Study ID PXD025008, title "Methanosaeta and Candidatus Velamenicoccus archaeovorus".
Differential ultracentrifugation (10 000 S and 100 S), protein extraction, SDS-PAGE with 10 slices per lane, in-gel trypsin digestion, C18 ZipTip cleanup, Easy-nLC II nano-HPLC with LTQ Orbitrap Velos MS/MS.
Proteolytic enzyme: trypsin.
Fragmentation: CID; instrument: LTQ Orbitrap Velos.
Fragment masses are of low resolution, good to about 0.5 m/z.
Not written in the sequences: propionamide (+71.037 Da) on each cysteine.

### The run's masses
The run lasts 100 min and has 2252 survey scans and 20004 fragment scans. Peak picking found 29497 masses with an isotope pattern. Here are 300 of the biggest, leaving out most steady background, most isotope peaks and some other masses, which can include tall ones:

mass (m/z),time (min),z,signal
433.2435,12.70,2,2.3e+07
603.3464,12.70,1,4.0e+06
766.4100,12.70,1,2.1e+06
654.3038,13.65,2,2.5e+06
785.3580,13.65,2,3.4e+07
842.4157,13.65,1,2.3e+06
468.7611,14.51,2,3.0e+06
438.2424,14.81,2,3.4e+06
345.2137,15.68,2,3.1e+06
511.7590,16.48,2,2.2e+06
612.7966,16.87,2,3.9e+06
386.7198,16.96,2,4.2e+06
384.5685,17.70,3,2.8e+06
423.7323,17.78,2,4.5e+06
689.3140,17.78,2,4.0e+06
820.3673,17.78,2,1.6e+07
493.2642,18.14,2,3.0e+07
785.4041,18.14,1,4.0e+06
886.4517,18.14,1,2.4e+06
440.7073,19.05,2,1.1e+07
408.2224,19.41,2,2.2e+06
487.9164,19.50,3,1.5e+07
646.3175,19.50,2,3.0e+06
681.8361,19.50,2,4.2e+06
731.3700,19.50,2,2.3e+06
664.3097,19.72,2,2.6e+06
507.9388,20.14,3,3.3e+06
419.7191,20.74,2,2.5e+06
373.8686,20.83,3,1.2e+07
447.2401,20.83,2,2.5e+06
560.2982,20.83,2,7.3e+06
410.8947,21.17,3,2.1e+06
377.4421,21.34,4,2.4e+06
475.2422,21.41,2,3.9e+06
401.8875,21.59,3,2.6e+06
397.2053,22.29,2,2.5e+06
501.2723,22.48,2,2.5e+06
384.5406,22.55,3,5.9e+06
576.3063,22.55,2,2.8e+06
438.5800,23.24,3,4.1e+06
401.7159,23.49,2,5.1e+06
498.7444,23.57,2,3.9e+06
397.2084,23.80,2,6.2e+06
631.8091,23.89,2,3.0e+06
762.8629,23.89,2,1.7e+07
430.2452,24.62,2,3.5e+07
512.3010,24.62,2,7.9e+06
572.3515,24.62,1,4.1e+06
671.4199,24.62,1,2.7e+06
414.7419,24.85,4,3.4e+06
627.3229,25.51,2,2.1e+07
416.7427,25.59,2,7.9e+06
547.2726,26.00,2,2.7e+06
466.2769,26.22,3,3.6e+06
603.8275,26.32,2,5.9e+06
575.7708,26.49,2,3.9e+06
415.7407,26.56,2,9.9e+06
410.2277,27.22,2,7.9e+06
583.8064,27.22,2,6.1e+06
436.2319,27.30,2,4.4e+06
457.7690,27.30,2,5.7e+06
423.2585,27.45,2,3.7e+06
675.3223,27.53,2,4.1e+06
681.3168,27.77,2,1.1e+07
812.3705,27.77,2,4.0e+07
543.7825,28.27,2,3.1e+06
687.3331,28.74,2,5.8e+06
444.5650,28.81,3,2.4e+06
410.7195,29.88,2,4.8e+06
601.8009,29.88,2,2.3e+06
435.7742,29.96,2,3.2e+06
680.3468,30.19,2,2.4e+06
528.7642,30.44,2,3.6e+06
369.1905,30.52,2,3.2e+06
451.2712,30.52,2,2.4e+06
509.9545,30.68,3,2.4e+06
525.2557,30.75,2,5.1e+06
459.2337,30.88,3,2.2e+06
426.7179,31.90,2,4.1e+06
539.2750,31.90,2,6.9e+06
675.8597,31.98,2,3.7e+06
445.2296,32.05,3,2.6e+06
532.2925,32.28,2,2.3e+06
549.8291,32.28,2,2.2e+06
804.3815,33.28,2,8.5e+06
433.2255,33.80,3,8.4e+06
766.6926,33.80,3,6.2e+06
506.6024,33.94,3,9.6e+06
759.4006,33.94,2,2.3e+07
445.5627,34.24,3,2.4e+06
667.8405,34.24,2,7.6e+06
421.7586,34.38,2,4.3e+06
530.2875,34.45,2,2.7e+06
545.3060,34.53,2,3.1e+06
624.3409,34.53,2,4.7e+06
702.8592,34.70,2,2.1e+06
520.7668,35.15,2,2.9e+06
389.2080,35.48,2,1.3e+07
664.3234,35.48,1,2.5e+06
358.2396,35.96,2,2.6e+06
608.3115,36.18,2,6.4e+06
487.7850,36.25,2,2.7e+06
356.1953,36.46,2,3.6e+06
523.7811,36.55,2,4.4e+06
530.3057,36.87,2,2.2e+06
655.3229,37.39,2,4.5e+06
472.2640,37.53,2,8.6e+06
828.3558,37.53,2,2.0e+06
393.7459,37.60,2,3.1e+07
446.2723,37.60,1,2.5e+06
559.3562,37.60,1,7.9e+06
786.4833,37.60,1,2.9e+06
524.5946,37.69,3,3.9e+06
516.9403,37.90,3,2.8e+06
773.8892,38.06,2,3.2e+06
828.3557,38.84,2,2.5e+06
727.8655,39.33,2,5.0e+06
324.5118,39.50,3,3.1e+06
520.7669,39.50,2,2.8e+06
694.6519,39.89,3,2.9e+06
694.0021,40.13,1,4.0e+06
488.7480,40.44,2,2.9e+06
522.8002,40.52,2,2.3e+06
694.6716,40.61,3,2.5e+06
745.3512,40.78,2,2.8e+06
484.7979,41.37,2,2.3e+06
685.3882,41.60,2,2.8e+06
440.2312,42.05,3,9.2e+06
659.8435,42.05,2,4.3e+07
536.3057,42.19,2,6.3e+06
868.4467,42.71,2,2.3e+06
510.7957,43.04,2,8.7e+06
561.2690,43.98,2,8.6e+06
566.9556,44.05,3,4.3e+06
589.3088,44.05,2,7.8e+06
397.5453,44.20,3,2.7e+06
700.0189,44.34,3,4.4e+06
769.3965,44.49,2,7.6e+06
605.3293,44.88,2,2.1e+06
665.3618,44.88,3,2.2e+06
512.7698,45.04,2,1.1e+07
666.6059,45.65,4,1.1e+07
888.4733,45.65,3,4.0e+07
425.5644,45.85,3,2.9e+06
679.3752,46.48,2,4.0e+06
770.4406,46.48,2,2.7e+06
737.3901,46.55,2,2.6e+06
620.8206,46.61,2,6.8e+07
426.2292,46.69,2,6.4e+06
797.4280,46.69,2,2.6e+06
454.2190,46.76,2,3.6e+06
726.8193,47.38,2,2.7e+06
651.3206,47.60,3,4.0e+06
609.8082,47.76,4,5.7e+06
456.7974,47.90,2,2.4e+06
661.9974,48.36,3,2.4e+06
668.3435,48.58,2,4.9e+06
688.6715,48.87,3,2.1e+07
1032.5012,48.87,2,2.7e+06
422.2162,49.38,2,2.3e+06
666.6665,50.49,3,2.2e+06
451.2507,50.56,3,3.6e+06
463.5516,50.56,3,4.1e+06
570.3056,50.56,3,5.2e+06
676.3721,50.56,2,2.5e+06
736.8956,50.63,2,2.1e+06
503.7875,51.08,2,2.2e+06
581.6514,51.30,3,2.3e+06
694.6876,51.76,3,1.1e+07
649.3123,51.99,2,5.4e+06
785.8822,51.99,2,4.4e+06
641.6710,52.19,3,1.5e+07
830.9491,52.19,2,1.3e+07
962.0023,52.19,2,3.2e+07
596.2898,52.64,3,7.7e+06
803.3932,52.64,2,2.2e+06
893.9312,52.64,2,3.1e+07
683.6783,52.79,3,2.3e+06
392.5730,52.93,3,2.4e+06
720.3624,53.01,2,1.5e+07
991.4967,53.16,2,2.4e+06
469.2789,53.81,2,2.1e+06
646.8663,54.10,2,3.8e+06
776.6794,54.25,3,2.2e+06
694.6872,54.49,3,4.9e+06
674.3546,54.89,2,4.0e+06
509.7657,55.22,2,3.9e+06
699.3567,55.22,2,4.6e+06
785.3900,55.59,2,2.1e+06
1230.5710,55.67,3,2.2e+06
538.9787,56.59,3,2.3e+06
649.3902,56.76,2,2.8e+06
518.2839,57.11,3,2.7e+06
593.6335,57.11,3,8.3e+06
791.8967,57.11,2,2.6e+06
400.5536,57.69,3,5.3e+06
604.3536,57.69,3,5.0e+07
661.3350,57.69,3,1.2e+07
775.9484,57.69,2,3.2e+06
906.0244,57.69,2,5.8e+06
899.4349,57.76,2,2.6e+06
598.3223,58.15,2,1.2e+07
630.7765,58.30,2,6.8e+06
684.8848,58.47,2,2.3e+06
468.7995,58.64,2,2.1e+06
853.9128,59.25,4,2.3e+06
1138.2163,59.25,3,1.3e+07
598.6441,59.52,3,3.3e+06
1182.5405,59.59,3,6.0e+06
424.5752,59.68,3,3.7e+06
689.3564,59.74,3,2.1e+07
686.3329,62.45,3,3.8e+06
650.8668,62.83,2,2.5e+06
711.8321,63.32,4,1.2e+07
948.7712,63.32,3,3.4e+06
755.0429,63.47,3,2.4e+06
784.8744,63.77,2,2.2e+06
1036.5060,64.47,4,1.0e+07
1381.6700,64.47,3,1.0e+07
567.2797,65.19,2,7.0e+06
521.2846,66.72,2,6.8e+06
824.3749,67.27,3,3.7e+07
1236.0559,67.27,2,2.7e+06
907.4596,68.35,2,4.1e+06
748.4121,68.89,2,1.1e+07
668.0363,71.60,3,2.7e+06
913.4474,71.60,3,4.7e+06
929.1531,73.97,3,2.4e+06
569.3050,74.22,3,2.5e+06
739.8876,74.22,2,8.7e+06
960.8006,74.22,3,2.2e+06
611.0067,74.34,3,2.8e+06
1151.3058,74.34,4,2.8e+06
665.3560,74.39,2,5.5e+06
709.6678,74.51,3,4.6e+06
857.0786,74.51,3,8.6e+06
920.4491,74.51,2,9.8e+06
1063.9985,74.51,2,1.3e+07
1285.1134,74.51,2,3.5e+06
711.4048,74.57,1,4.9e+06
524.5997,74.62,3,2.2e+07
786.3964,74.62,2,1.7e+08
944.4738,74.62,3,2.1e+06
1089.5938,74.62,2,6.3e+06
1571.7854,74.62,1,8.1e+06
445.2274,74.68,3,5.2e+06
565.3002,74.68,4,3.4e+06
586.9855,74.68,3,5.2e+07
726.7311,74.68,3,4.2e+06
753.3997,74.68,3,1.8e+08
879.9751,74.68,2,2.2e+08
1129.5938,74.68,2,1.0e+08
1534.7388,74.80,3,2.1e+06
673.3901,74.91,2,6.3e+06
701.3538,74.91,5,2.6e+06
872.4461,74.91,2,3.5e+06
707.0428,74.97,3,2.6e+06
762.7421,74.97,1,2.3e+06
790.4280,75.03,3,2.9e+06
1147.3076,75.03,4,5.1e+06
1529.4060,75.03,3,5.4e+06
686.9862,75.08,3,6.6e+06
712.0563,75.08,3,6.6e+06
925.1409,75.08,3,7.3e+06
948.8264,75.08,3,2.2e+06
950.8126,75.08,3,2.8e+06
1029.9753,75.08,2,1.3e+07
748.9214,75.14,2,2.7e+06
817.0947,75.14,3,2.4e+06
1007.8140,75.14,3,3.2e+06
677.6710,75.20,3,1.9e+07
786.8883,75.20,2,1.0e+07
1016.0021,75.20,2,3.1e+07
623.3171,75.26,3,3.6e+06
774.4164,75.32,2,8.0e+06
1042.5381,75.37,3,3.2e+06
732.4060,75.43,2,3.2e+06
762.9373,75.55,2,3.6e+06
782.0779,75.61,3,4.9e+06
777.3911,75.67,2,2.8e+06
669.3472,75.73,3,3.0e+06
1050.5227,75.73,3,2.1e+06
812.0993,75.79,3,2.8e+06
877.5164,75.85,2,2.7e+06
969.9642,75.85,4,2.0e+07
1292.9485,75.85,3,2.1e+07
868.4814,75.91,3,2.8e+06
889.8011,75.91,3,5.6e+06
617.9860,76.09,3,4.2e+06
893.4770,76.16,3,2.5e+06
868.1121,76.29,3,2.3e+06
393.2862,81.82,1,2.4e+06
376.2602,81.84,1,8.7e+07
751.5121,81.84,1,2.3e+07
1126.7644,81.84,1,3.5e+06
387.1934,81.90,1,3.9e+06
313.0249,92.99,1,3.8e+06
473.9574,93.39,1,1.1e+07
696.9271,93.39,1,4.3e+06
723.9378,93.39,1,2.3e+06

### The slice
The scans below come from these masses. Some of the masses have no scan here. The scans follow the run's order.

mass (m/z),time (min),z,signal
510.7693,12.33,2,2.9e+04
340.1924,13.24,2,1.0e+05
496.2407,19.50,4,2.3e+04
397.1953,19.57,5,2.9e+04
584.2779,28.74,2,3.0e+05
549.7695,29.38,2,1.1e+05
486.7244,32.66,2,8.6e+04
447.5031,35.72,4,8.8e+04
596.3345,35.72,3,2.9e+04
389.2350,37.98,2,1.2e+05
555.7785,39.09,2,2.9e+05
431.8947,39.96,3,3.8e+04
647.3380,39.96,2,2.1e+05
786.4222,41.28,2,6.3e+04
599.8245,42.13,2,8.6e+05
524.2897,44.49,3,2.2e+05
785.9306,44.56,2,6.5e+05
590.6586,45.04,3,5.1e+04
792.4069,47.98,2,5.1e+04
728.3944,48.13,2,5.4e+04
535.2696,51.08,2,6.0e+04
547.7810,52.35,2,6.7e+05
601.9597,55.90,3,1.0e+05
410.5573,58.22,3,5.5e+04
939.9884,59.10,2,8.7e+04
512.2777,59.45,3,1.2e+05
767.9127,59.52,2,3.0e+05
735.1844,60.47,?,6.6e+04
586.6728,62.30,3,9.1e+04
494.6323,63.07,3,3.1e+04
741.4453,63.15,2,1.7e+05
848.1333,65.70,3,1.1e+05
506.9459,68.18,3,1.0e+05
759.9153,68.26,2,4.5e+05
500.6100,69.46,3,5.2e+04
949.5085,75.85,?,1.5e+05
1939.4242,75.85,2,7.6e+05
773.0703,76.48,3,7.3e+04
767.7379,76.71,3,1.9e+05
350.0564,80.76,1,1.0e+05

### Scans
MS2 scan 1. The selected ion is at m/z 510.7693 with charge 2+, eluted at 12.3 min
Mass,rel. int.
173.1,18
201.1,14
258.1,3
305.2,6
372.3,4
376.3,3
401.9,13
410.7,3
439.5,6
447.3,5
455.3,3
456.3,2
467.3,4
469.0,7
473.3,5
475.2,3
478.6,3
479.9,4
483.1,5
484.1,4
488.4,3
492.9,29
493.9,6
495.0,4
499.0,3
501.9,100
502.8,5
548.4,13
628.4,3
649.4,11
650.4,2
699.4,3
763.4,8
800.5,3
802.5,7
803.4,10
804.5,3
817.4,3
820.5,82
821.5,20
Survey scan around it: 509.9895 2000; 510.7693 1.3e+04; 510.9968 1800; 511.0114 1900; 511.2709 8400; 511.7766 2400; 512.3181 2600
Shortlist:
* SLGNTTAATGK [99%]
Assigned peaks: 173.1 = a2, 201.1 = b2, 258.1 = b3, 305.2 = y3, 372.3 = b4, 376.3 = y4, 401.9 = y9-H2O^2+, 410.7 = y9^2+, 447.3 = y5, 455.3 = b5-H2O, 467.3 = y10^2+, 473.3 = b5, 501.9 = parent-H2O^2+, 548.4 = y6, 628.4 = b7-NH3, 649.4 = y7, 650.4 = y7 isotope, 699.4 = b8-NH3, 763.4 = y8, 800.5 = b9-NH3, 802.5 = y9-H2O, 803.4 = y9-NH3, 804.5 = y9-NH3 isotope, 817.4 = b9, 820.5 = y9, 821.5 = y9 isotope

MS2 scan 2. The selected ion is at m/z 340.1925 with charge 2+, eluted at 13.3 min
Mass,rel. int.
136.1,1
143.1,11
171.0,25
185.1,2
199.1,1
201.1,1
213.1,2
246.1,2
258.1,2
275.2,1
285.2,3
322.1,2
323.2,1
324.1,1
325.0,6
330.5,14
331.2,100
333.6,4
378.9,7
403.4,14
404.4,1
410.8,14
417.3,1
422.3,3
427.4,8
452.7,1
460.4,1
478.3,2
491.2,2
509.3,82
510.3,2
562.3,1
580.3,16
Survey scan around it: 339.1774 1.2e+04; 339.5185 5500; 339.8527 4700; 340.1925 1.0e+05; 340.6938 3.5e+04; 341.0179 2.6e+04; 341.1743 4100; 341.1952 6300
Shortlist:
* VASFAGK [80%]
* none of these [20%]
Assigned peaks: 143.1 = a2, 171.0 = b2, 331.2 = parent-H2O^2+, 422.3 = y4, 509.3 = y5, 510.3 = y5 isotope, 580.3 = y6

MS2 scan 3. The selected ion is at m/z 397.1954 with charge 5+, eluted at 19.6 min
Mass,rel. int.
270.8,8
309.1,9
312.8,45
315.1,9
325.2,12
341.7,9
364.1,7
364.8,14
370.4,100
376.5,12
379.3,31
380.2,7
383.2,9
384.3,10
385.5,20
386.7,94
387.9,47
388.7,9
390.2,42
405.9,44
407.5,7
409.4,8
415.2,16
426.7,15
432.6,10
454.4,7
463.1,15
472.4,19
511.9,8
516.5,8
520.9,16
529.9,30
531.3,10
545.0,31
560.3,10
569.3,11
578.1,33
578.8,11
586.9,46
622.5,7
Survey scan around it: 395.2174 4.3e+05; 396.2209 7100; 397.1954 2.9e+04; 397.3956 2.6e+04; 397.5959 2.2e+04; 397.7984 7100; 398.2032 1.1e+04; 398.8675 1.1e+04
Shortlist:
* YQHNLTGEDNADAHLKR [85%]
* none of these [15%]
Assigned peaks: 309.1 = y8^3+, 312.8 = y5^2+, 379.3 = b6^2+, 390.2 = y10^3+, 405.9 = y7^2+, 409.4 = y11^3+, 463.1 = y8^2+, 472.4 = b8^2+, 529.9 = b9^2+, 586.9 = b10^2+, 622.5 = b11^2+

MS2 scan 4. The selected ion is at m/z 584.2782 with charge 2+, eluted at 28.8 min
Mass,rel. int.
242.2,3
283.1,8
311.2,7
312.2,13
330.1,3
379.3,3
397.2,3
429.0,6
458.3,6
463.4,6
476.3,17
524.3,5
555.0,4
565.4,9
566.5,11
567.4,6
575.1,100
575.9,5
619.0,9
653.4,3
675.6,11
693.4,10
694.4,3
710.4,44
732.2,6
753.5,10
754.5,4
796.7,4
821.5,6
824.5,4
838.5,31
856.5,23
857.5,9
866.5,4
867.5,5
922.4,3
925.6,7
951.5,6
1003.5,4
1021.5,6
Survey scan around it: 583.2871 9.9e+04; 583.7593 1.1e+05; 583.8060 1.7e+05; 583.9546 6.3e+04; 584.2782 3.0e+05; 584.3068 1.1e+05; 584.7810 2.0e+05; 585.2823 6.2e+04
Shortlist:
* DTIQGEYDVK [99%]
Assigned peaks: 312.2 = b3-H2O, 330.1 = b3, 458.3 = b4, 476.3 = y8^2+, 524.3 = y4, 575.1 = parent-H2O^2+, 653.4 = y5, 693.4 = y6-NH3, 694.4 = y6-NH3 isotope, 710.4 = y6, 821.5 = y7-NH3, 838.5 = y7, 922.4 = b8, 951.5 = y8, 1003.5 = b9-H2O, 1021.5 = b9

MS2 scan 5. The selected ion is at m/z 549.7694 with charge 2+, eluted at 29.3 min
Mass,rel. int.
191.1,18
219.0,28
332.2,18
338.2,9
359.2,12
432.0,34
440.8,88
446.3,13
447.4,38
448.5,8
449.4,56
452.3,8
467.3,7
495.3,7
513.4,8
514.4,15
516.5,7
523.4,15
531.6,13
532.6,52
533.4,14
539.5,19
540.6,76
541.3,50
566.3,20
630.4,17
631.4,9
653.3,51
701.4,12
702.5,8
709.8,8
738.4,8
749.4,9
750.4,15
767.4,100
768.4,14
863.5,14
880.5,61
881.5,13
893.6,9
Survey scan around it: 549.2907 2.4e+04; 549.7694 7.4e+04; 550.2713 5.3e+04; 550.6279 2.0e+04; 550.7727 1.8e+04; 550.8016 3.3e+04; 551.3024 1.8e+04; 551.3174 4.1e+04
Shortlist:
* AFLNSNNYR [99%]
Assigned peaks: 191.1 = a2, 219.0 = b2, 332.2 = b3, 338.2 = y2, 440.8 = y7^2+, 446.3 = b4, 452.3 = y3, 514.4 = y8^2+, 540.6 = parent-H2O^2+, 566.3 = y4, 630.4 = b6-NH3, 631.4 = b6-NH3 isotope, 653.3 = y5, 767.4 = y6, 768.4 = y6 isotope, 863.5 = y7-NH3, 880.5 = y7, 881.5 = y7 isotope

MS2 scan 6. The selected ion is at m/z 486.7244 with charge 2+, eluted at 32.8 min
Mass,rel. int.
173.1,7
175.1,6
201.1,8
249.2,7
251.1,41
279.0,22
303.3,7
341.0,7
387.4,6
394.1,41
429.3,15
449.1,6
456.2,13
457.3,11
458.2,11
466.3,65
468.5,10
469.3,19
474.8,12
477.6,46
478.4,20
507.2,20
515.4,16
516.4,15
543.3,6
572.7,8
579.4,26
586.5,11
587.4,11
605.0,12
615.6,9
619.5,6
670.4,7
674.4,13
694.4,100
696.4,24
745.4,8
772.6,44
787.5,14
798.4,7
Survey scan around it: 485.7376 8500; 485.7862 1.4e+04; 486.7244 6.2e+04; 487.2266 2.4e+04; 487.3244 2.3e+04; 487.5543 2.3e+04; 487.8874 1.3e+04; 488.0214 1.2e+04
Shortlist:
* DYDIYQR [99%]
Assigned peaks: 175.1 = y1, 251.1 = a2, 279.0 = b2, 303.3 = y2, 394.1 = b3, 429.3 = y6^2+, 466.3 = y3, 477.6 = parent-H2O^2+, 507.2 = b4, 579.4 = y4, 670.4 = b5, 694.4 = y5, 798.4 = b6

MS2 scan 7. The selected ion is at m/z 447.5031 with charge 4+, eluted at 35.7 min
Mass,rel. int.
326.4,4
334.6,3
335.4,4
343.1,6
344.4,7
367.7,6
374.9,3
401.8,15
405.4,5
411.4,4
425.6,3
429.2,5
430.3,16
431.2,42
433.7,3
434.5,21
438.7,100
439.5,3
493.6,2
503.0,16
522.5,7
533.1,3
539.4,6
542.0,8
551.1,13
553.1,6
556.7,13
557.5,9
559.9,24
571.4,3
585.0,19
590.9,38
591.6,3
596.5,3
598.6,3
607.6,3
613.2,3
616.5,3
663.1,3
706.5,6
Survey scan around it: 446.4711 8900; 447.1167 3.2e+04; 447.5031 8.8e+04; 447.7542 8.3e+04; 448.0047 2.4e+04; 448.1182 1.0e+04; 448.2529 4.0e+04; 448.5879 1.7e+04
Shortlist:
* QKLADLNTTDLEVAKK [90%]
Assigned peaks: 401.8 = y7^2+, 503.0 = y9^2+, 551.1 = b10^2+ or y10-H2O^2+, 559.9 = y10^2+, 616.5 = y11^2+

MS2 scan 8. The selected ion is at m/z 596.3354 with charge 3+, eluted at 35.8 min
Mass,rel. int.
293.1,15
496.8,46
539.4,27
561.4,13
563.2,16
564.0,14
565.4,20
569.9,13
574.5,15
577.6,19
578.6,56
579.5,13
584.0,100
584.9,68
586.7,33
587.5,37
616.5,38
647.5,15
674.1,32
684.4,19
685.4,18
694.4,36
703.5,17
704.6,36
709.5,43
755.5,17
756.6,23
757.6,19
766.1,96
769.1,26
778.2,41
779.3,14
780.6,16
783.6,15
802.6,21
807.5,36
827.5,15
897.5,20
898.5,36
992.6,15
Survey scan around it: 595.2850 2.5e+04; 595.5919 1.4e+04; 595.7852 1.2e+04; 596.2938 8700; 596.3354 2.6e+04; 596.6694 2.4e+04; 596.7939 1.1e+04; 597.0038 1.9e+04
Shortlist:
* QKLADLNTTDLEVAKK [99%]
Assigned peaks: 574.5 = y5, 616.5 = y11^2+, 674.1 = y12^2+, 709.5 = y13^2+, 755.5 = a7, 766.1 = y14^2+, 802.6 = y7

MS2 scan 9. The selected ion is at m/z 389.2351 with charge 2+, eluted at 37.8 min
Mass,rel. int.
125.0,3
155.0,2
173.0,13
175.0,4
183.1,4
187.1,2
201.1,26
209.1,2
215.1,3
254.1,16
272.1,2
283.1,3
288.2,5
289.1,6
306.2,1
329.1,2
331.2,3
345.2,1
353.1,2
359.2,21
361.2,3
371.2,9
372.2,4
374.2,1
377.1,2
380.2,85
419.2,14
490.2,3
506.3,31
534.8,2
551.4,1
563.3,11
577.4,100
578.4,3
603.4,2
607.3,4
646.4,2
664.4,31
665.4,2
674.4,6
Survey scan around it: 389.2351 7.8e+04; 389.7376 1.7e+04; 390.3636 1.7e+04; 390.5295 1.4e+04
Shortlist:
* LSAFALR [99%]
Assigned peaks: 173.0 = a2, 175.0 = y1, 183.1 = b2-H2O, 201.1 = b2, 254.1 = b3-H2O, 272.1 = b3, 288.2 = y2, 289.1 = y5^2+, 359.2 = y3, 380.2 = parent-H2O^2+, 419.2 = b4, 490.2 = b5, 506.3 = y4, 577.4 = y5, 578.4 = y5 isotope, 603.4 = b6, 646.4 = y6-H2O, 664.4 = y6, 665.4 = y6 isotope

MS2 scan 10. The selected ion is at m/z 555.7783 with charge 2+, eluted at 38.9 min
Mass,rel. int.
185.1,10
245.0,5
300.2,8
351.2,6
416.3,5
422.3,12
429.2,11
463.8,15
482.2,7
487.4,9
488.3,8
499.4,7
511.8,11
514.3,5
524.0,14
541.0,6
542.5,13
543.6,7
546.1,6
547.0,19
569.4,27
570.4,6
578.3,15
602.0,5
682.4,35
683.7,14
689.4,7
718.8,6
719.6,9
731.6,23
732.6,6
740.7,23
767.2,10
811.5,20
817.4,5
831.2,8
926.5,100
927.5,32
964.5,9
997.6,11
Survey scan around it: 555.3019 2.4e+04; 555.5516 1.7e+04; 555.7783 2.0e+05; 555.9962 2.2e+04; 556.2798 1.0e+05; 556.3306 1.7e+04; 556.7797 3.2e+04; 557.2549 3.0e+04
Shortlist:
* LADEIM(ox)AGFK [99%]
Assigned peaks: 185.1 = b2, 300.2 = b3, 351.2 = y3, 422.3 = y4, 429.2 = b4, 463.8 = y8^2+, 499.4 = y9^2+, 514.3 = a5, 542.5 = b5, 547.0 = parent-H2O^2+, 569.4 = y5, 570.4 = y5 isotope, 682.4 = y6, 689.4 = b6, 811.5 = y7, 817.4 = b8, 926.5 = y8, 927.5 = y8 isotope, 964.5 = b9, 997.6 = y9

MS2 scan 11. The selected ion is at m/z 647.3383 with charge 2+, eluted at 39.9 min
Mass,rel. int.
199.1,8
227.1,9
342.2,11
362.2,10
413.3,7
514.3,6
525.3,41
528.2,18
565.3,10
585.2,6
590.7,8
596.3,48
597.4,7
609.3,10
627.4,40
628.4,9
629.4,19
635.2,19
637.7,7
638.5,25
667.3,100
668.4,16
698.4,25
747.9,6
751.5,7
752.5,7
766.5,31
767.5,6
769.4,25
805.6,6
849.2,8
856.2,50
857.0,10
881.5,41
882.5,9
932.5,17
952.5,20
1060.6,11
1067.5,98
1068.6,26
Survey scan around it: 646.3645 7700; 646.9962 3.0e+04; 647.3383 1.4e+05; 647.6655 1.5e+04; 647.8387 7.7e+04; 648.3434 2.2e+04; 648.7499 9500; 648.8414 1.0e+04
Shortlist:
* LLDADVAAYQSK [99%]
Assigned peaks: 199.1 = a2, 227.1 = b2, 342.2 = b3, 362.2 = y3, 413.3 = b4, 525.3 = y4, 528.2 = b5, 590.7 = y11^2+, 596.3 = y5, 597.4 = y5 isotope, 609.3 = b6-H2O, 627.4 = b6, 628.4 = b6 isotope, 638.5 = parent-H2O^2+, 667.3 = y6, 668.4 = y6 isotope, 698.4 = b7, 751.5 = b8-H2O, 766.5 = y7, 767.5 = y7 isotope, 769.4 = b8, 881.5 = y8, 882.5 = y8 isotope, 932.5 = b9, 952.5 = y9, 1060.6 = b10, 1067.5 = y10, 1068.6 = y10 isotope

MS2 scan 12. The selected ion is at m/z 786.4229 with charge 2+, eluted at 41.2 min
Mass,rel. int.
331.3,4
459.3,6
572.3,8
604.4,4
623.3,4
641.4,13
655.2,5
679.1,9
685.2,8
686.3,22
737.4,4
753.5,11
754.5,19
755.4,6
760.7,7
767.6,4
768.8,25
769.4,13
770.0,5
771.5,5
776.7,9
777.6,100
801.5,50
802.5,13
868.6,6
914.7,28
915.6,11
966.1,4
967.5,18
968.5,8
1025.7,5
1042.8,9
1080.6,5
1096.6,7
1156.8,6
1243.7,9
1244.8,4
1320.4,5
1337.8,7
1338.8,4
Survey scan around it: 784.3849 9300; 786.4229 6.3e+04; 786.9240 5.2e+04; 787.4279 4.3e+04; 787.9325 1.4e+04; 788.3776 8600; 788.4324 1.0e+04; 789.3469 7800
Shortlist:
* QSLSNQLN(deam)NLQIAK [95%]
* QSLSNQLNN(deam)LQIAK [5%]
Assigned peaks, taking the likeliest candidate: 331.3 = y3, 459.3 = y4, 572.3 = y5, 641.4 = b6-NH3, 679.1 = y12^2+, 686.3 = y6, 753.5 = b7-H2O, 754.5 = b7-NH3, 755.4 = b7-NH3 isotope, 771.5 = b7, 777.6 = parent-H2O^2+, 801.5 = y7, 802.5 = y7 isotope, 868.6 = b8-H2O, 914.7 = y8, 915.6 = y8 isotope, 1025.7 = y9-NH3, 1042.8 = y9, 1096.6 = b10-NH3, 1156.8 = y10, 1243.7 = y11, 1244.8 = y11 isotope, 1337.8 = b12-NH3

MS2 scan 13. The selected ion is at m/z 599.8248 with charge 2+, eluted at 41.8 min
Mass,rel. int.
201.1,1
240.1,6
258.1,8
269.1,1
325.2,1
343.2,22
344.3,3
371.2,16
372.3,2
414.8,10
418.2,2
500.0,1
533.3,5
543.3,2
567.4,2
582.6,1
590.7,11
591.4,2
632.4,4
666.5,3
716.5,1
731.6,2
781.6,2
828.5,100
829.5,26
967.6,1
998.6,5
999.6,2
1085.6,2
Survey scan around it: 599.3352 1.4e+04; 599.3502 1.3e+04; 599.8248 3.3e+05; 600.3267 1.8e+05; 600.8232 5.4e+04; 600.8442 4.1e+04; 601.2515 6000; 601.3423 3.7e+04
Shortlist:
* ISGLPVVDGEGR [99%]
Assigned peaks: 240.1 = b3-H2O, 258.1 = b3, 343.2 = y3-H2O or a4, 371.2 = b4, 372.3 = b4 isotope, 414.8 = y8^2+, 418.2 = y4, 533.3 = y5, 567.4 = b6, 590.7 = parent-H2O^2+, 632.4 = y6, 666.5 = b7, 828.5 = y8, 829.5 = y8 isotope, 967.6 = b10, 998.6 = y10, 999.6 = y10 isotope

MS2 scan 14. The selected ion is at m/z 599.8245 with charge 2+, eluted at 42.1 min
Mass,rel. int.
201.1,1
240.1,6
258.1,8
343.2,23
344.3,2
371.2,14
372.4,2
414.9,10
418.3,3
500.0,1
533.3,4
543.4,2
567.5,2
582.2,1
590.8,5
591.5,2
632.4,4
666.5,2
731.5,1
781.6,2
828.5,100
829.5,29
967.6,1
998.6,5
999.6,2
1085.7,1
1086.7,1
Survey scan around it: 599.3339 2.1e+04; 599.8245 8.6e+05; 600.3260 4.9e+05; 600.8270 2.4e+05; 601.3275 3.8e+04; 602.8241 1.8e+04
Same precursor as scan 13 and at about the same time. The peaks in common include scan 13's b7, b10, y4, y5, y6, y8, y8^2+ and y10.
Shortlist:
* ISGLPVVDGEGR [99%]
Assigned peaks: 240.1 = b3-H2O, 258.1 = b3, 343.2 = y3-H2O or a4, 371.2 = b4, 372.4 = b4 isotope, 414.9 = y8^2+, 418.3 = y4, 533.3 = y5, 543.4 = y11^2+, 567.5 = b6, 590.8 = parent-H2O^2+, 632.4 = y6, 666.5 = b7, 781.6 = b8, 828.5 = y8, 829.5 = y8 isotope, 967.6 = b10, 998.6 = y10, 999.6 = y10 isotope

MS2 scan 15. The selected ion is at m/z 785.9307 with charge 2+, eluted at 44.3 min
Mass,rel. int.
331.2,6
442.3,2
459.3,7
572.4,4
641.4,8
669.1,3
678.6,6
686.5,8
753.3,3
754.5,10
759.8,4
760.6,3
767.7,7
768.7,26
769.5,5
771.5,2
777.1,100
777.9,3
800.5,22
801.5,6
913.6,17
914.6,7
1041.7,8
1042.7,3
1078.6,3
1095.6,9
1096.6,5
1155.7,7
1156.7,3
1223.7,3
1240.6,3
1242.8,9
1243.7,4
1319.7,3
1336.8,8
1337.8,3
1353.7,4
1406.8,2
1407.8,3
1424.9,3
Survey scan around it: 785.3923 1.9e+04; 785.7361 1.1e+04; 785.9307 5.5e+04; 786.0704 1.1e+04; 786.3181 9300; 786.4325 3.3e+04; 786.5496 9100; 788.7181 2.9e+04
Relative to scan 12, this peptide measures about 0.98 Da lighter. Recurring here: that scan's b7, y3, y4, y5, y6 and y12^2+.
Shortlist:
* QSLSNQLNNLQIAK [99%]
Assigned peaks: 331.2 = y3, 442.3 = y4-NH3, 459.3 = y4, 572.4 = y5, 641.4 = b6-NH3, 678.6 = y12^2+, 686.5 = y6, 754.5 = b7-NH3, 771.5 = b7, 777.1 = parent-H2O^2+, 800.5 = y7, 801.5 = y7 isotope, 913.6 = y8, 914.6 = y8 isotope, 1041.7 = y9, 1042.7 = y9 isotope, 1095.6 = b10-NH3, 1096.6 = b10-NH3 isotope, 1155.7 = y10, 1156.7 = y10 isotope, 1223.7 = b11-NH3, 1240.6 = b11, 1242.8 = y11, 1243.7 = y11 isotope, 1336.8 = b12-NH3, 1353.7 = b12, 1406.8 = b13-H2O, 1407.8 = b13-NH3

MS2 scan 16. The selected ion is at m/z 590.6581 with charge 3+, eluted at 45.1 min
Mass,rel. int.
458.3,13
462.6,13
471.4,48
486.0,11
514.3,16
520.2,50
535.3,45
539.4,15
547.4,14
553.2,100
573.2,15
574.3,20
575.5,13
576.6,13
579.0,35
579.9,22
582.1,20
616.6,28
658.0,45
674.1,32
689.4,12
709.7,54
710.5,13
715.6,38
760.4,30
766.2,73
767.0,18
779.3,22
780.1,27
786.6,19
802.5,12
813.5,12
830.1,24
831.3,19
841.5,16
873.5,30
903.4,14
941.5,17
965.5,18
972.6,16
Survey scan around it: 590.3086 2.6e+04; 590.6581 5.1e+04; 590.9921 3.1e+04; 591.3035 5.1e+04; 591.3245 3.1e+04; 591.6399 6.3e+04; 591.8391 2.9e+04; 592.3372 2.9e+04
Compared with scan 8, the neutral mass is about 17.03 Da lighter. Shared peaks include scan 8's y5, y7, y11^2+, y12^2+ and y13^2+.
Shortlist:
* (pyro)-QKLADLNTTDLEVAKK [99%]
Assigned peaks: 539.4 = b5, 574.3 = y5, 616.6 = y11^2+, 674.1 = y12^2+, 709.7 = y13^2+, 766.2 = y14^2+ or b7, 802.5 = y7, 830.1 = y15^2+, 903.4 = y8

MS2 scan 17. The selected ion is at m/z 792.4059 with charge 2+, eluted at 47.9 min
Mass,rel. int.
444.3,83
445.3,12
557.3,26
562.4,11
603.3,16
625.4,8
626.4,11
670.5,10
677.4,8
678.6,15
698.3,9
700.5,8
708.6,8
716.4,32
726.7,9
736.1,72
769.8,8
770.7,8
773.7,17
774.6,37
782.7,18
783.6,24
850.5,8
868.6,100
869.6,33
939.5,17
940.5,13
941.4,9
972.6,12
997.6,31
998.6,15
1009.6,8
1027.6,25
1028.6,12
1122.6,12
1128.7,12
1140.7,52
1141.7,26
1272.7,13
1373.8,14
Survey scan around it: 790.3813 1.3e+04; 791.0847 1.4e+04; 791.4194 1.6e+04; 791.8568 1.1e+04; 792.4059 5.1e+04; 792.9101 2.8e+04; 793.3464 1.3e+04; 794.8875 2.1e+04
Shortlist:
* IPTGSMEPTLIPGDR [99%]
Assigned peaks: 444.3 = y4, 445.3 = y4 isotope, 557.3 = y5, 670.5 = y6, 678.6 = y13-H2O^2+, 716.4 = b7, 736.1 = y14^2+, 783.6 = parent-H2O^2+, 850.5 = y8-H2O, 868.6 = y8, 869.6 = y8 isotope, 997.6 = y9, 998.6 = y9 isotope, 1009.6 = b10-H2O, 1027.6 = b10, 1028.6 = b10 isotope, 1122.6 = b11-H2O, 1128.7 = y10, 1140.7 = b11, 1141.7 = b11 isotope, 1272.7 = y12, 1373.8 = y13

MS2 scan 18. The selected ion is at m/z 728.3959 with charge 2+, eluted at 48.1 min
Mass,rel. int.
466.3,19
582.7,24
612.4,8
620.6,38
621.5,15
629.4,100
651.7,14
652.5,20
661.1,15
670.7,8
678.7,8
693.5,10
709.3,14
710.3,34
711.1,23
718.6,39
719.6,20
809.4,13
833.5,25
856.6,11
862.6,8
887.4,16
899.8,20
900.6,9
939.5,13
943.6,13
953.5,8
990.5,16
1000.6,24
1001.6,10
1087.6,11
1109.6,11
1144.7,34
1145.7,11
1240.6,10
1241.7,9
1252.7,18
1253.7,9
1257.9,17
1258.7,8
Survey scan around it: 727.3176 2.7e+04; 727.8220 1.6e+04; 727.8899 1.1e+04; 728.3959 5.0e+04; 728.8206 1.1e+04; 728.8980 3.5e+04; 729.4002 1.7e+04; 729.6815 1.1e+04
Shortlist:
* VVLGSGSYNIYVGK [99%]
Assigned peaks: 466.3 = y4, 620.6 = y12-H2O^2+, 629.4 = y12^2+, 678.7 = y13^2+, 693.5 = y6, 856.6 = y7, 943.6 = y8, 990.5 = b10, 1000.6 = y9, 1001.6 = y9 isotope, 1087.6 = y10, 1144.7 = y11, 1145.7 = y11 isotope, 1252.7 = b12, 1253.7 = b12 isotope, 1257.9 = y12, 1258.7 = y12 isotope

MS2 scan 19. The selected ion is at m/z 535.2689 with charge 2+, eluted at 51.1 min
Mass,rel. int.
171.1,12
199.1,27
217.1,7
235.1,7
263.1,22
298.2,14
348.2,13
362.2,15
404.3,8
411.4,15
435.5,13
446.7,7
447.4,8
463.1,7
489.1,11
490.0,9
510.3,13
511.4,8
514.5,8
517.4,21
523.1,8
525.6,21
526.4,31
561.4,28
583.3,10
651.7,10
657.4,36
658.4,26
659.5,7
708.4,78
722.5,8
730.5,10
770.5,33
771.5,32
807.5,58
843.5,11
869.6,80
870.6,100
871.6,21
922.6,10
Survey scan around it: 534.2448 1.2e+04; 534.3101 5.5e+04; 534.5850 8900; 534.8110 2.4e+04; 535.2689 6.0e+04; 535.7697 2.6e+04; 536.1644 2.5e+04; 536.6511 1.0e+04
Shortlist:
* FDVFNVGSGK [99%]
Assigned peaks: 235.1 = a2, 263.1 = b2, 348.2 = y4, 362.2 = b3, 404.3 = y8^2+, 447.4 = y5, 526.4 = parent-H2O^2+, 561.4 = y6, 708.4 = y7, 722.5 = b6, 807.5 = y8, 922.6 = y9

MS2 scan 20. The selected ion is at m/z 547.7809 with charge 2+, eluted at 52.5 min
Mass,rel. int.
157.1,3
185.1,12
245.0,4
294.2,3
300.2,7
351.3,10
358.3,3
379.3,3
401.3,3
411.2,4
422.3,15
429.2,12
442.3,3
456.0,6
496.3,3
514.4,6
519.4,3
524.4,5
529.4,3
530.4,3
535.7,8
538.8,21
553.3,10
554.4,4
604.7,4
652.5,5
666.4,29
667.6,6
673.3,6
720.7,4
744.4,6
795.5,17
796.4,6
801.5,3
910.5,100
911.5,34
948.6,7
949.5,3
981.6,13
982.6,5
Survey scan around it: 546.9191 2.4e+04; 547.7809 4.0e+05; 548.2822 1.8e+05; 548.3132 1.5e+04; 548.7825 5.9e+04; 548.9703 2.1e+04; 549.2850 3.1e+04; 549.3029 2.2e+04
Compared with scan 10, the neutral mass is about 15.99 Da lighter. Shared peaks include that scan's b2, b3, b4, y3 and y4. Shifted by that mass: that scan's b6 to 673.3, b8 to 801.5, b9 to 948.6, y5 to 553.3, y6 to 666.4.
Shortlist:
* LADEIMAGFK [99%]
Assigned peaks: 185.1 = b2, 294.2 = y2, 300.2 = b3, 351.3 = y3, 401.3 = a4, 411.2 = b4-H2O, 422.3 = y4, 429.2 = b4, 456.0 = y8^2+, 514.4 = a5, 524.4 = b5-H2O, 538.8 = parent-H2O^2+, 553.3 = y5, 554.4 = y5 isotope, 666.4 = y6, 667.6 = y6 isotope, 673.3 = b6, 744.4 = b7, 795.5 = y7, 796.4 = y7 isotope, 801.5 = b8, 910.5 = y8, 911.5 = y8 isotope, 948.6 = b9, 949.5 = b9 isotope, 981.6 = y9, 982.6 = y9 isotope

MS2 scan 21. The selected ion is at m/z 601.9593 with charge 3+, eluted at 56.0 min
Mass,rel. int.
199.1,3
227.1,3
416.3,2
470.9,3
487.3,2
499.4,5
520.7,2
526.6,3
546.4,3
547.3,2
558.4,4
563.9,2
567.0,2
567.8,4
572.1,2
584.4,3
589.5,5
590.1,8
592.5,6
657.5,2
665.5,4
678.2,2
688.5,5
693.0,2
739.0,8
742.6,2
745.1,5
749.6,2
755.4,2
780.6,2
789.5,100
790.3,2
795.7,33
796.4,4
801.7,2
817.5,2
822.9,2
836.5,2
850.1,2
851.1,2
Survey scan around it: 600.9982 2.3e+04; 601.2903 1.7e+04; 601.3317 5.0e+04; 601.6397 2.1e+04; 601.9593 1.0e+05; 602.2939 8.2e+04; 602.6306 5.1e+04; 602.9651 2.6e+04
Shortlist:
* LITFDQLHSAMDEQR [99%]
Assigned peaks: 199.1 = a2, 227.1 = b2, 665.5 = y11^2+, 678.2 = y5, 739.0 = y12^2+, 789.5 = y13^2+

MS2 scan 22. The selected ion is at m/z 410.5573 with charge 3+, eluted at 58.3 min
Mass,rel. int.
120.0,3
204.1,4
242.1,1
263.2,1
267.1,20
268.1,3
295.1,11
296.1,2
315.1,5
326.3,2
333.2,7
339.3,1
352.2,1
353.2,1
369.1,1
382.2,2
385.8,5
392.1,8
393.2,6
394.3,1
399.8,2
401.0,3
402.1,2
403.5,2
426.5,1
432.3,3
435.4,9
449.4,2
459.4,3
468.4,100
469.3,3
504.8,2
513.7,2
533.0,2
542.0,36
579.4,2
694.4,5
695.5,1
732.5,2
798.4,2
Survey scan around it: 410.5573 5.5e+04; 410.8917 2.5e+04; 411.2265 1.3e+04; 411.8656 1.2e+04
Shortlist:
* FFLKDFVEGK [99%]
Assigned peaks: 204.1 = y2, 267.1 = a2, 295.1 = b2, 315.1 = y3-H2O, 333.2 = y3, 432.3 = y4, 459.4 = y8-H2O^2+, 468.4 = y8^2+, 542.0 = y9^2+, 694.4 = y6, 695.5 = y6 isotope, 798.4 = b6

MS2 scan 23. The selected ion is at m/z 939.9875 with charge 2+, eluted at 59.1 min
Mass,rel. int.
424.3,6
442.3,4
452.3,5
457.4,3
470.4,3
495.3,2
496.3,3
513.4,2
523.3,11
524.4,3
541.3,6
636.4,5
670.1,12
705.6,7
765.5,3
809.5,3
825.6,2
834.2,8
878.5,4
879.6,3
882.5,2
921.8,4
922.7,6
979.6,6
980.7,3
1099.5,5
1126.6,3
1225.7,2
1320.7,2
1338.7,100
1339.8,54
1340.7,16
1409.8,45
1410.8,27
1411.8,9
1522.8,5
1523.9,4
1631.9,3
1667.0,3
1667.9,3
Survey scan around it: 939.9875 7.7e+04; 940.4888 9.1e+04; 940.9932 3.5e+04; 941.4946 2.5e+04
Shortlist:
* LVGSIAPDFTLETTADTK [99%]
Assigned peaks: 442.3 = a5, 452.3 = b5-H2O, 470.4 = b5, 513.4 = a6, 523.3 = b6-H2O, 524.4 = b6-H2O isotope, 541.3 = b6, 636.4 = y6, 670.1 = y12^2+, 705.6 = y13^2+, 765.5 = y7, 834.2 = y16^2+, 878.5 = y8, 882.5 = b9-H2O, 979.6 = y9, 980.7 = y9 isotope, 1126.6 = y10, 1225.7 = b12-H2O, 1320.7 = y12-H2O, 1338.7 = y12, 1339.8 = y12 isotope, 1409.8 = y13, 1410.8 = y13 isotope, 1522.8 = y14, 1523.9 = y14 isotope, 1631.9 = b16, 1667.0 = y16, 1667.9 = y16 isotope

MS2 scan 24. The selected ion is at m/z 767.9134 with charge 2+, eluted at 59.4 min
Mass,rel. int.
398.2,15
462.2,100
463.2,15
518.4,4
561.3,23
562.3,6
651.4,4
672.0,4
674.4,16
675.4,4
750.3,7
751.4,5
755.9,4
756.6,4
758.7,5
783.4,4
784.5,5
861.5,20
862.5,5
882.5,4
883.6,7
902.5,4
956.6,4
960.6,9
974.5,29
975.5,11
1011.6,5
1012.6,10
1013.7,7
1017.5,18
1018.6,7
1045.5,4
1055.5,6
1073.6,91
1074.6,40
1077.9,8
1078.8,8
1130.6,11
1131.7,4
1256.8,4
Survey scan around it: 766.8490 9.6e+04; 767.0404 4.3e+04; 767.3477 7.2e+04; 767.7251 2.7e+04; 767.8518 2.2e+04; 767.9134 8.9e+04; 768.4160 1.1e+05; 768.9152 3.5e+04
Shortlist:
* AYGLIDEVIVPAM(ox)K [90%]
Assigned peaks: 462.2 = y4, 463.2 = y4 isotope, 518.4 = b5, 561.3 = y5, 562.3 = y5 isotope, 674.4 = y6, 675.4 = y6 isotope, 861.5 = b8, 862.5 = b8 isotope, 902.5 = y8, 956.6 = b9-H2O, 974.5 = b9, 975.5 = b9 isotope, 1017.5 = y9, 1018.6 = y9 isotope, 1045.5 = a10, 1055.5 = b10-H2O, 1073.6 = b10, 1074.6 = b10 isotope, 1130.6 = y10, 1131.7 = y10 isotope

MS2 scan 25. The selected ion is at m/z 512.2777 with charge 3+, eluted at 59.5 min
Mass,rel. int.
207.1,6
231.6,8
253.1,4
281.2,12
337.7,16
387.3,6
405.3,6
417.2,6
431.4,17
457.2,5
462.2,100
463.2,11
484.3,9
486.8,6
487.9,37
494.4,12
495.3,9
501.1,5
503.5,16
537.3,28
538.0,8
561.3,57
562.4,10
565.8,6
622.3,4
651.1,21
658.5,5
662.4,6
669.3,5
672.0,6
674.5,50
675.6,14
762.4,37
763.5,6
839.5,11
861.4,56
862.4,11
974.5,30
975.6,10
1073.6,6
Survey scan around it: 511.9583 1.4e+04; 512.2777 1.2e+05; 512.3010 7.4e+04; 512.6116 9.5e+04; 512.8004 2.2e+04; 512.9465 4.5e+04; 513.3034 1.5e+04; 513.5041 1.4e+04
Same neutral mass as scan 24, at another charge and at about the same time. Shared peaks include scan 24's b8, b9, b10, y4, y5 and y6.
Shortlist:
* AYGLIDEVIVPAM(ox)K [99%]
Assigned peaks: 207.1 = a2, 231.6 = y4^2+, 281.2 = y5^2+, 337.7 = y6^2+, 405.3 = b4, 431.4 = b8^2+, 462.2 = y4, 463.2 = y4 isotope, 487.9 = b9^2+, 537.3 = b10^2+, 561.3 = y5, 562.4 = y5 isotope, 565.8 = y10^2+, 622.3 = y11^2+, 651.1 = y12^2+, 674.5 = y6, 675.6 = y6 isotope, 762.4 = b7, 763.5 = b7 isotope, 861.4 = b8, 862.4 = b8 isotope, 974.5 = b9, 975.6 = b9 isotope, 1073.6 = b10

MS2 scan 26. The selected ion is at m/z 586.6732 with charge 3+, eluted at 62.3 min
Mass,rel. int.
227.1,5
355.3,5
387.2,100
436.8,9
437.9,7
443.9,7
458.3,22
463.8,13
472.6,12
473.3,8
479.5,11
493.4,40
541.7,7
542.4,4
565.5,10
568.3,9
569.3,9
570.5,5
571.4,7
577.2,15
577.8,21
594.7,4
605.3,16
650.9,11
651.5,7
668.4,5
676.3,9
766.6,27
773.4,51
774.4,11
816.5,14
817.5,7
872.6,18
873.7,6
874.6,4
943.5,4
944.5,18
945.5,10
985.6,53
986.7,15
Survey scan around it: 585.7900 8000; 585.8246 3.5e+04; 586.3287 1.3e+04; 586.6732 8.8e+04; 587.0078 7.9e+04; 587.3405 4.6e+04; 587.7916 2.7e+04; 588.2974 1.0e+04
Shortlist:
* ILNIHPALLPAFPGER [90%]
Assigned peaks: 227.1 = b2, 387.2 = y7^2+, 436.8 = b8^2+, 443.9 = y8^2+, 458.3 = y4, 473.3 = y13^3+, 493.4 = b9^2+, 541.7 = b10^2+, 577.8 = b11^2+, 605.3 = y5, 650.9 = b12^2+, 676.3 = y6, 766.6 = y14^2+, 773.4 = y7, 774.4 = y7 isotope, 872.6 = b8, 873.7 = b8 isotope, 985.6 = b9, 986.7 = b9 isotope

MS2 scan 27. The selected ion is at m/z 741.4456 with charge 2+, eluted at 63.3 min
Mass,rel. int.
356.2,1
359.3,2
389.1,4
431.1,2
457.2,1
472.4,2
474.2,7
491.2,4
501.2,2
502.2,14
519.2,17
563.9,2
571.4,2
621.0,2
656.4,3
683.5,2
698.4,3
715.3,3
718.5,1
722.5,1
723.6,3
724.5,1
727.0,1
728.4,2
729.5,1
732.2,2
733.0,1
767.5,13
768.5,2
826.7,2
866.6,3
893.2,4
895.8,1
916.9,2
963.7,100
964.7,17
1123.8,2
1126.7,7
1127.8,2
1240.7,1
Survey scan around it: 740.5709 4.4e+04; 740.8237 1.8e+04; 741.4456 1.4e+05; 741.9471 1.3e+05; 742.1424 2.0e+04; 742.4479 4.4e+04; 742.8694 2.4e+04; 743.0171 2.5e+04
Shortlist:
* GLANYPVPVVILAR [99%]
Assigned peaks: 359.3 = y3, 472.4 = y4, 491.2 = a5, 502.2 = b5-NH3, 519.2 = b5, 563.9 = y10^2+, 571.4 = y5, 656.4 = y12^2+, 698.4 = b7-NH3, 715.3 = b7, 767.5 = y7, 768.5 = y7 isotope, 866.6 = y8, 963.7 = y9, 964.7 = y9 isotope, 1126.7 = y10, 1127.8 = y10 isotope

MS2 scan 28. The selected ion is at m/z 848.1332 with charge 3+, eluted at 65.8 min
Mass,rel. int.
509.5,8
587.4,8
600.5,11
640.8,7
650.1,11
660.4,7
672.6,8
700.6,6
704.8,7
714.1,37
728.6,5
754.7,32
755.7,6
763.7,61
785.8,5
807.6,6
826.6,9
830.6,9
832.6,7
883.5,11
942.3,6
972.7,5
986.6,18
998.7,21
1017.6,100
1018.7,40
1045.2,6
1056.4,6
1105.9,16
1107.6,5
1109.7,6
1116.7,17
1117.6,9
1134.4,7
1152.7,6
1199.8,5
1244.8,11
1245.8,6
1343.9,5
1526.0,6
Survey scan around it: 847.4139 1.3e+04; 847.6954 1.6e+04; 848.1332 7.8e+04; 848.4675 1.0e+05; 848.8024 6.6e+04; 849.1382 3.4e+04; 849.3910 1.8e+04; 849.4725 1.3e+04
Shortlist:
* SGTKPATLESGAVVQVPLFIDVGTR [90%]
Assigned peaks: 509.5 = y9^2+, 600.5 = b13^2+, 650.1 = b14^2+, 660.4 = y6, 672.6 = y12^2+, 714.1 = b15^2+, 728.6 = a8, 754.7 = b16-H2O^2+, 763.7 = b16^2+, 807.6 = y7, 972.7 = b10, 998.7 = b20^2+, 1017.6 = y9, 1018.7 = y9 isotope, 1056.4 = b21^2+, 1105.9 = b22^2+, 1116.7 = y10, 1117.6 = y10 isotope, 1134.4 = b23^2+, 1244.8 = y11, 1245.8 = y11 isotope, 1343.9 = y12, 1526.0 = b16

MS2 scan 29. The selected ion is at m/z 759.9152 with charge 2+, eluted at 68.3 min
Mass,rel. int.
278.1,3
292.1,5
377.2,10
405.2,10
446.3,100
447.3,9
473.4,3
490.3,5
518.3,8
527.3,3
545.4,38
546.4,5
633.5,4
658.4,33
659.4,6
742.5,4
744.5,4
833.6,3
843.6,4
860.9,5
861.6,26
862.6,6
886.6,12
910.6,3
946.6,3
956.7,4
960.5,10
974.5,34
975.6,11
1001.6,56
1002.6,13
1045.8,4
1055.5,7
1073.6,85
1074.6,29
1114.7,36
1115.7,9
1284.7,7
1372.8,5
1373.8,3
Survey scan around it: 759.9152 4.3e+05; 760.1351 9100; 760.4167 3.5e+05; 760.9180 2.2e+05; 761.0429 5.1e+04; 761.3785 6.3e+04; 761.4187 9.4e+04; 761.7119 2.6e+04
Compared with scan 25, the neutral mass is about 16.00 Da lighter. Shared peaks include that scan's b4, b8, b9 and b10. Moved by the same mass: scan 25's y4 to 446.3, y5 to 545.4, y6 to 658.4.
Shortlist:
* AYGLIDEVIVPAMK [99%]
Assigned peaks: 278.1 = y2, 292.1 = b3, 377.2 = a4, 405.2 = b4, 446.3 = y4, 447.3 = y4 isotope, 490.3 = a5, 518.3 = b5, 527.3 = y5-H2O, 545.4 = y5, 546.4 = y5 isotope, 633.5 = b6, 658.4 = y6, 659.4 = y6 isotope, 744.5 = b7-H2O, 833.6 = a8, 843.6 = b8-H2O, 861.6 = b8, 862.6 = b8 isotope, 886.6 = y8, 946.6 = a9, 956.7 = b9-H2O, 974.5 = b9, 975.6 = b9 isotope, 1001.6 = y9, 1002.6 = y9 isotope, 1055.5 = b10-H2O, 1073.6 = b10, 1074.6 = b10 isotope, 1114.7 = y10, 1115.7 = y10 isotope, 1284.7 = y12, 1372.8 = b13, 1373.8 = b13 isotope

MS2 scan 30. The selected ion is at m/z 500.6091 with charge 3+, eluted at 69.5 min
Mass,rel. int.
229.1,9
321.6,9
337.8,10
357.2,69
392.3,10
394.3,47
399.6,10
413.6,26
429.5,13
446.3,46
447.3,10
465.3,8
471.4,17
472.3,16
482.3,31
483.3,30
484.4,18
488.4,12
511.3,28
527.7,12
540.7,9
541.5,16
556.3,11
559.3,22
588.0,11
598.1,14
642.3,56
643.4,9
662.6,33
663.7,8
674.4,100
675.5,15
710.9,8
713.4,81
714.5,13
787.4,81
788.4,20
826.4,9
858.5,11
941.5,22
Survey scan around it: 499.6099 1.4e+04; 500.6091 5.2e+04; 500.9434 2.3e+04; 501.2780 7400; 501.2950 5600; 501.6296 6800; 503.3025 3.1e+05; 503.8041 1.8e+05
Shortlist:
* APLTQMAIDLGLEK [99%]
Assigned peaks: 337.8 = y6^2+, 357.2 = b7^2+, 394.3 = y7^2+, 413.6 = b8^2+, 446.3 = y4, 447.3 = y4 isotope, 471.4 = b9^2+, 511.3 = b5, 527.7 = b10^2+, 556.3 = b11^2+, 559.3 = y5, 642.3 = b6, 643.4 = b6 isotope, 674.4 = y6, 675.5 = y6 isotope, 713.4 = b7, 714.5 = b7 isotope, 787.4 = y7, 788.4 = y7 isotope, 826.4 = b8, 858.5 = y8, 941.5 = b9

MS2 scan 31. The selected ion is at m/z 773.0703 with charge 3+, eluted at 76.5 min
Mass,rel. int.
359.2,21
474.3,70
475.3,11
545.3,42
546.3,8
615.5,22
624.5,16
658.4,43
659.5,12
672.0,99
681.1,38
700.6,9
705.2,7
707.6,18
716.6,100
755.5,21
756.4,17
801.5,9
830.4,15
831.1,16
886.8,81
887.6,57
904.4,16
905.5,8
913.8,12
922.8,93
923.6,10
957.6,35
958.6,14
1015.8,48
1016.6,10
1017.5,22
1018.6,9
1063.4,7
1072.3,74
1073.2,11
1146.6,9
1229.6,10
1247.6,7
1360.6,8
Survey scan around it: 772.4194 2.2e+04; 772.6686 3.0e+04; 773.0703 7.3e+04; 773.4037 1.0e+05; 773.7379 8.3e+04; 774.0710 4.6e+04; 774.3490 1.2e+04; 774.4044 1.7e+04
Shortlist:
* SLIM(ox)EDAQIETLALDIADALR [99%]
Assigned peaks: 359.2 = y3, 474.3 = y4, 475.3 = y4 isotope, 545.3 = y5, 546.3 = y5 isotope, 615.5 = b11-H2O^2+, 624.5 = b11^2+, 658.4 = y6, 659.5 = y6 isotope, 672.0 = b12-H2O^2+, 681.1 = b12^2+, 705.2 = b6, 707.6 = y13^2+ or b13-H2O^2+, 716.6 = b13^2+, 755.5 = y7-H2O, 830.4 = b15^2+, 886.8 = b16^2+ or y8, 904.4 = b8, 905.5 = b8 isotope, 913.8 = b17-H2O^2+, 922.8 = b17^2+, 957.6 = y9, 958.6 = y9 isotope, 1015.8 = b19^2+, 1017.5 = b9, 1018.6 = b9 isotope, 1063.4 = b20-H2O^2+, 1072.3 = b20^2+, 1146.6 = b10, 1229.6 = b11-H2O, 1247.6 = b11, 1360.6 = b12

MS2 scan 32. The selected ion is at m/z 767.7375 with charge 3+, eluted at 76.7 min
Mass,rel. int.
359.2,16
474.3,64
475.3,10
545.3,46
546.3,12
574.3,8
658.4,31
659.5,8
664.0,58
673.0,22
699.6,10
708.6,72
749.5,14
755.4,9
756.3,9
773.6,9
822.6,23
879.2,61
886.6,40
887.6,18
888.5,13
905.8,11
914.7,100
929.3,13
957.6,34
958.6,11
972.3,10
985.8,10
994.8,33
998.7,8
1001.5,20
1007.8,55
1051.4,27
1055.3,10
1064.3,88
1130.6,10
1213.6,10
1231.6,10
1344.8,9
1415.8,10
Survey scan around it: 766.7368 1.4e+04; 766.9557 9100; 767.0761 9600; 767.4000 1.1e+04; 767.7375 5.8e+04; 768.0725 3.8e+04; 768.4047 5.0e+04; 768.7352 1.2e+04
Compared with scan 31, this peptide measures about 16.00 Da lighter. The peaks in common include that scan's y3, y4, y5, y6 and y9. Moved by the same mass, divided by the ion's charge: that scan's b9 to 1001.5, b10 to 1130.6, b11 to 1231.6, b12 to 1344.8, b12^2+ to 673.0.
Shortlist:
* SLIMEDAQIETLALDIADALR [99%]
Assigned peaks: 359.2 = y3, 474.3 = y4, 475.3 = y4 isotope, 545.3 = y5, 546.3 = y5 isotope, 574.3 = b5, 658.4 = y6, 659.5 = y6 isotope, 664.0 = b12-H2O^2+, 673.0 = b12^2+, 699.6 = b13-H2O^2+, 708.6 = b13^2+, 755.4 = y7-H2O, 773.6 = y7, 822.6 = b15^2+, 879.2 = b16^2+, 886.6 = y8, 887.6 = y8 isotope, 905.8 = b17-H2O^2+, 914.7 = b17^2+, 929.3 = y17^2+, 957.6 = y9, 958.6 = y9 isotope, 972.3 = b18^2+, 994.8 = y18^2+, 998.7 = b19-H2O^2+, 1001.5 = b9, 1007.8 = b19^2+, 1051.4 = y19^2+, 1055.3 = b20-H2O^2+, 1064.3 = b20^2+, 1130.6 = b10, 1213.6 = b11-H2O, 1231.6 = b11, 1344.8 = b12, 1415.8 = b13

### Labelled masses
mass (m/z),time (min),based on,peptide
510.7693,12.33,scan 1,SLGNTTAATGK
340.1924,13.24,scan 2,VASFAGK (uncertain)
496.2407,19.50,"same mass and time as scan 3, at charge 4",YQHNLTGEDNADAHLKR
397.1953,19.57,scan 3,YQHNLTGEDNADAHLKR
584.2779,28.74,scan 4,DTIQGEYDVK
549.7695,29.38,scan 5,AFLNSNNYR
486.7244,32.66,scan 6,DYDIYQR
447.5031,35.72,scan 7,QKLADLNTTDLEVAKK
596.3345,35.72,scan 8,QKLADLNTTDLEVAKK
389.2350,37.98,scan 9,LSAFALR
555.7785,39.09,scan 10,LADEIM(ox)AGFK
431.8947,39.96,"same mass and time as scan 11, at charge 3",LLDADVAAYQSK
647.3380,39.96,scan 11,LLDADVAAYQSK
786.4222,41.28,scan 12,QSLSNQLN(deam)NLQIAK (site uncertain)
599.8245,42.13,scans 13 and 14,ISGLPVVDGEGR
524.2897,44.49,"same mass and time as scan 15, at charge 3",QSLSNQLNNLQIAK
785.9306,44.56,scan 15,QSLSNQLNNLQIAK
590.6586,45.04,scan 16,(pyro)-QKLADLNTTDLEVAKK
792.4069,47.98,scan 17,IPTGSMEPTLIPGDR
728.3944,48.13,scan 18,VVLGSGSYNIYVGK
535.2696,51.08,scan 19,FDVFNVGSGK
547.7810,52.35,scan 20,LADEIMAGFK
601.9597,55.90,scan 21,LITFDQLHSAMDEQR
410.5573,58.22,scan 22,FFLKDFVEGK
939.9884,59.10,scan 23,LVGSIAPDFTLETTADTK
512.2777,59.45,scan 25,AYGLIDEVIVPAM(ox)K
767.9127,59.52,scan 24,AYGLIDEVIVPAM(ox)K
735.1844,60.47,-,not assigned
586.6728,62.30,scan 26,ILNIHPALLPAFPGER
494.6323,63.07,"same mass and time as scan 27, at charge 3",GLANYPVPVVILAR
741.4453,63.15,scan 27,GLANYPVPVVILAR
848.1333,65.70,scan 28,SGTKPATLESGAVVQVPLFIDVGTR
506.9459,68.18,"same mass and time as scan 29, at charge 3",AYGLIDEVIVPAMK
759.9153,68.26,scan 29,AYGLIDEVIVPAMK
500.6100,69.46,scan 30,APLTQMAIDLGLEK
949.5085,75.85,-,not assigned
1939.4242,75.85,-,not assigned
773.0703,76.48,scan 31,SLIM(ox)EDAQIETLALDIADALR
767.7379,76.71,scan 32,SLIMEDAQIETLALDIADALR
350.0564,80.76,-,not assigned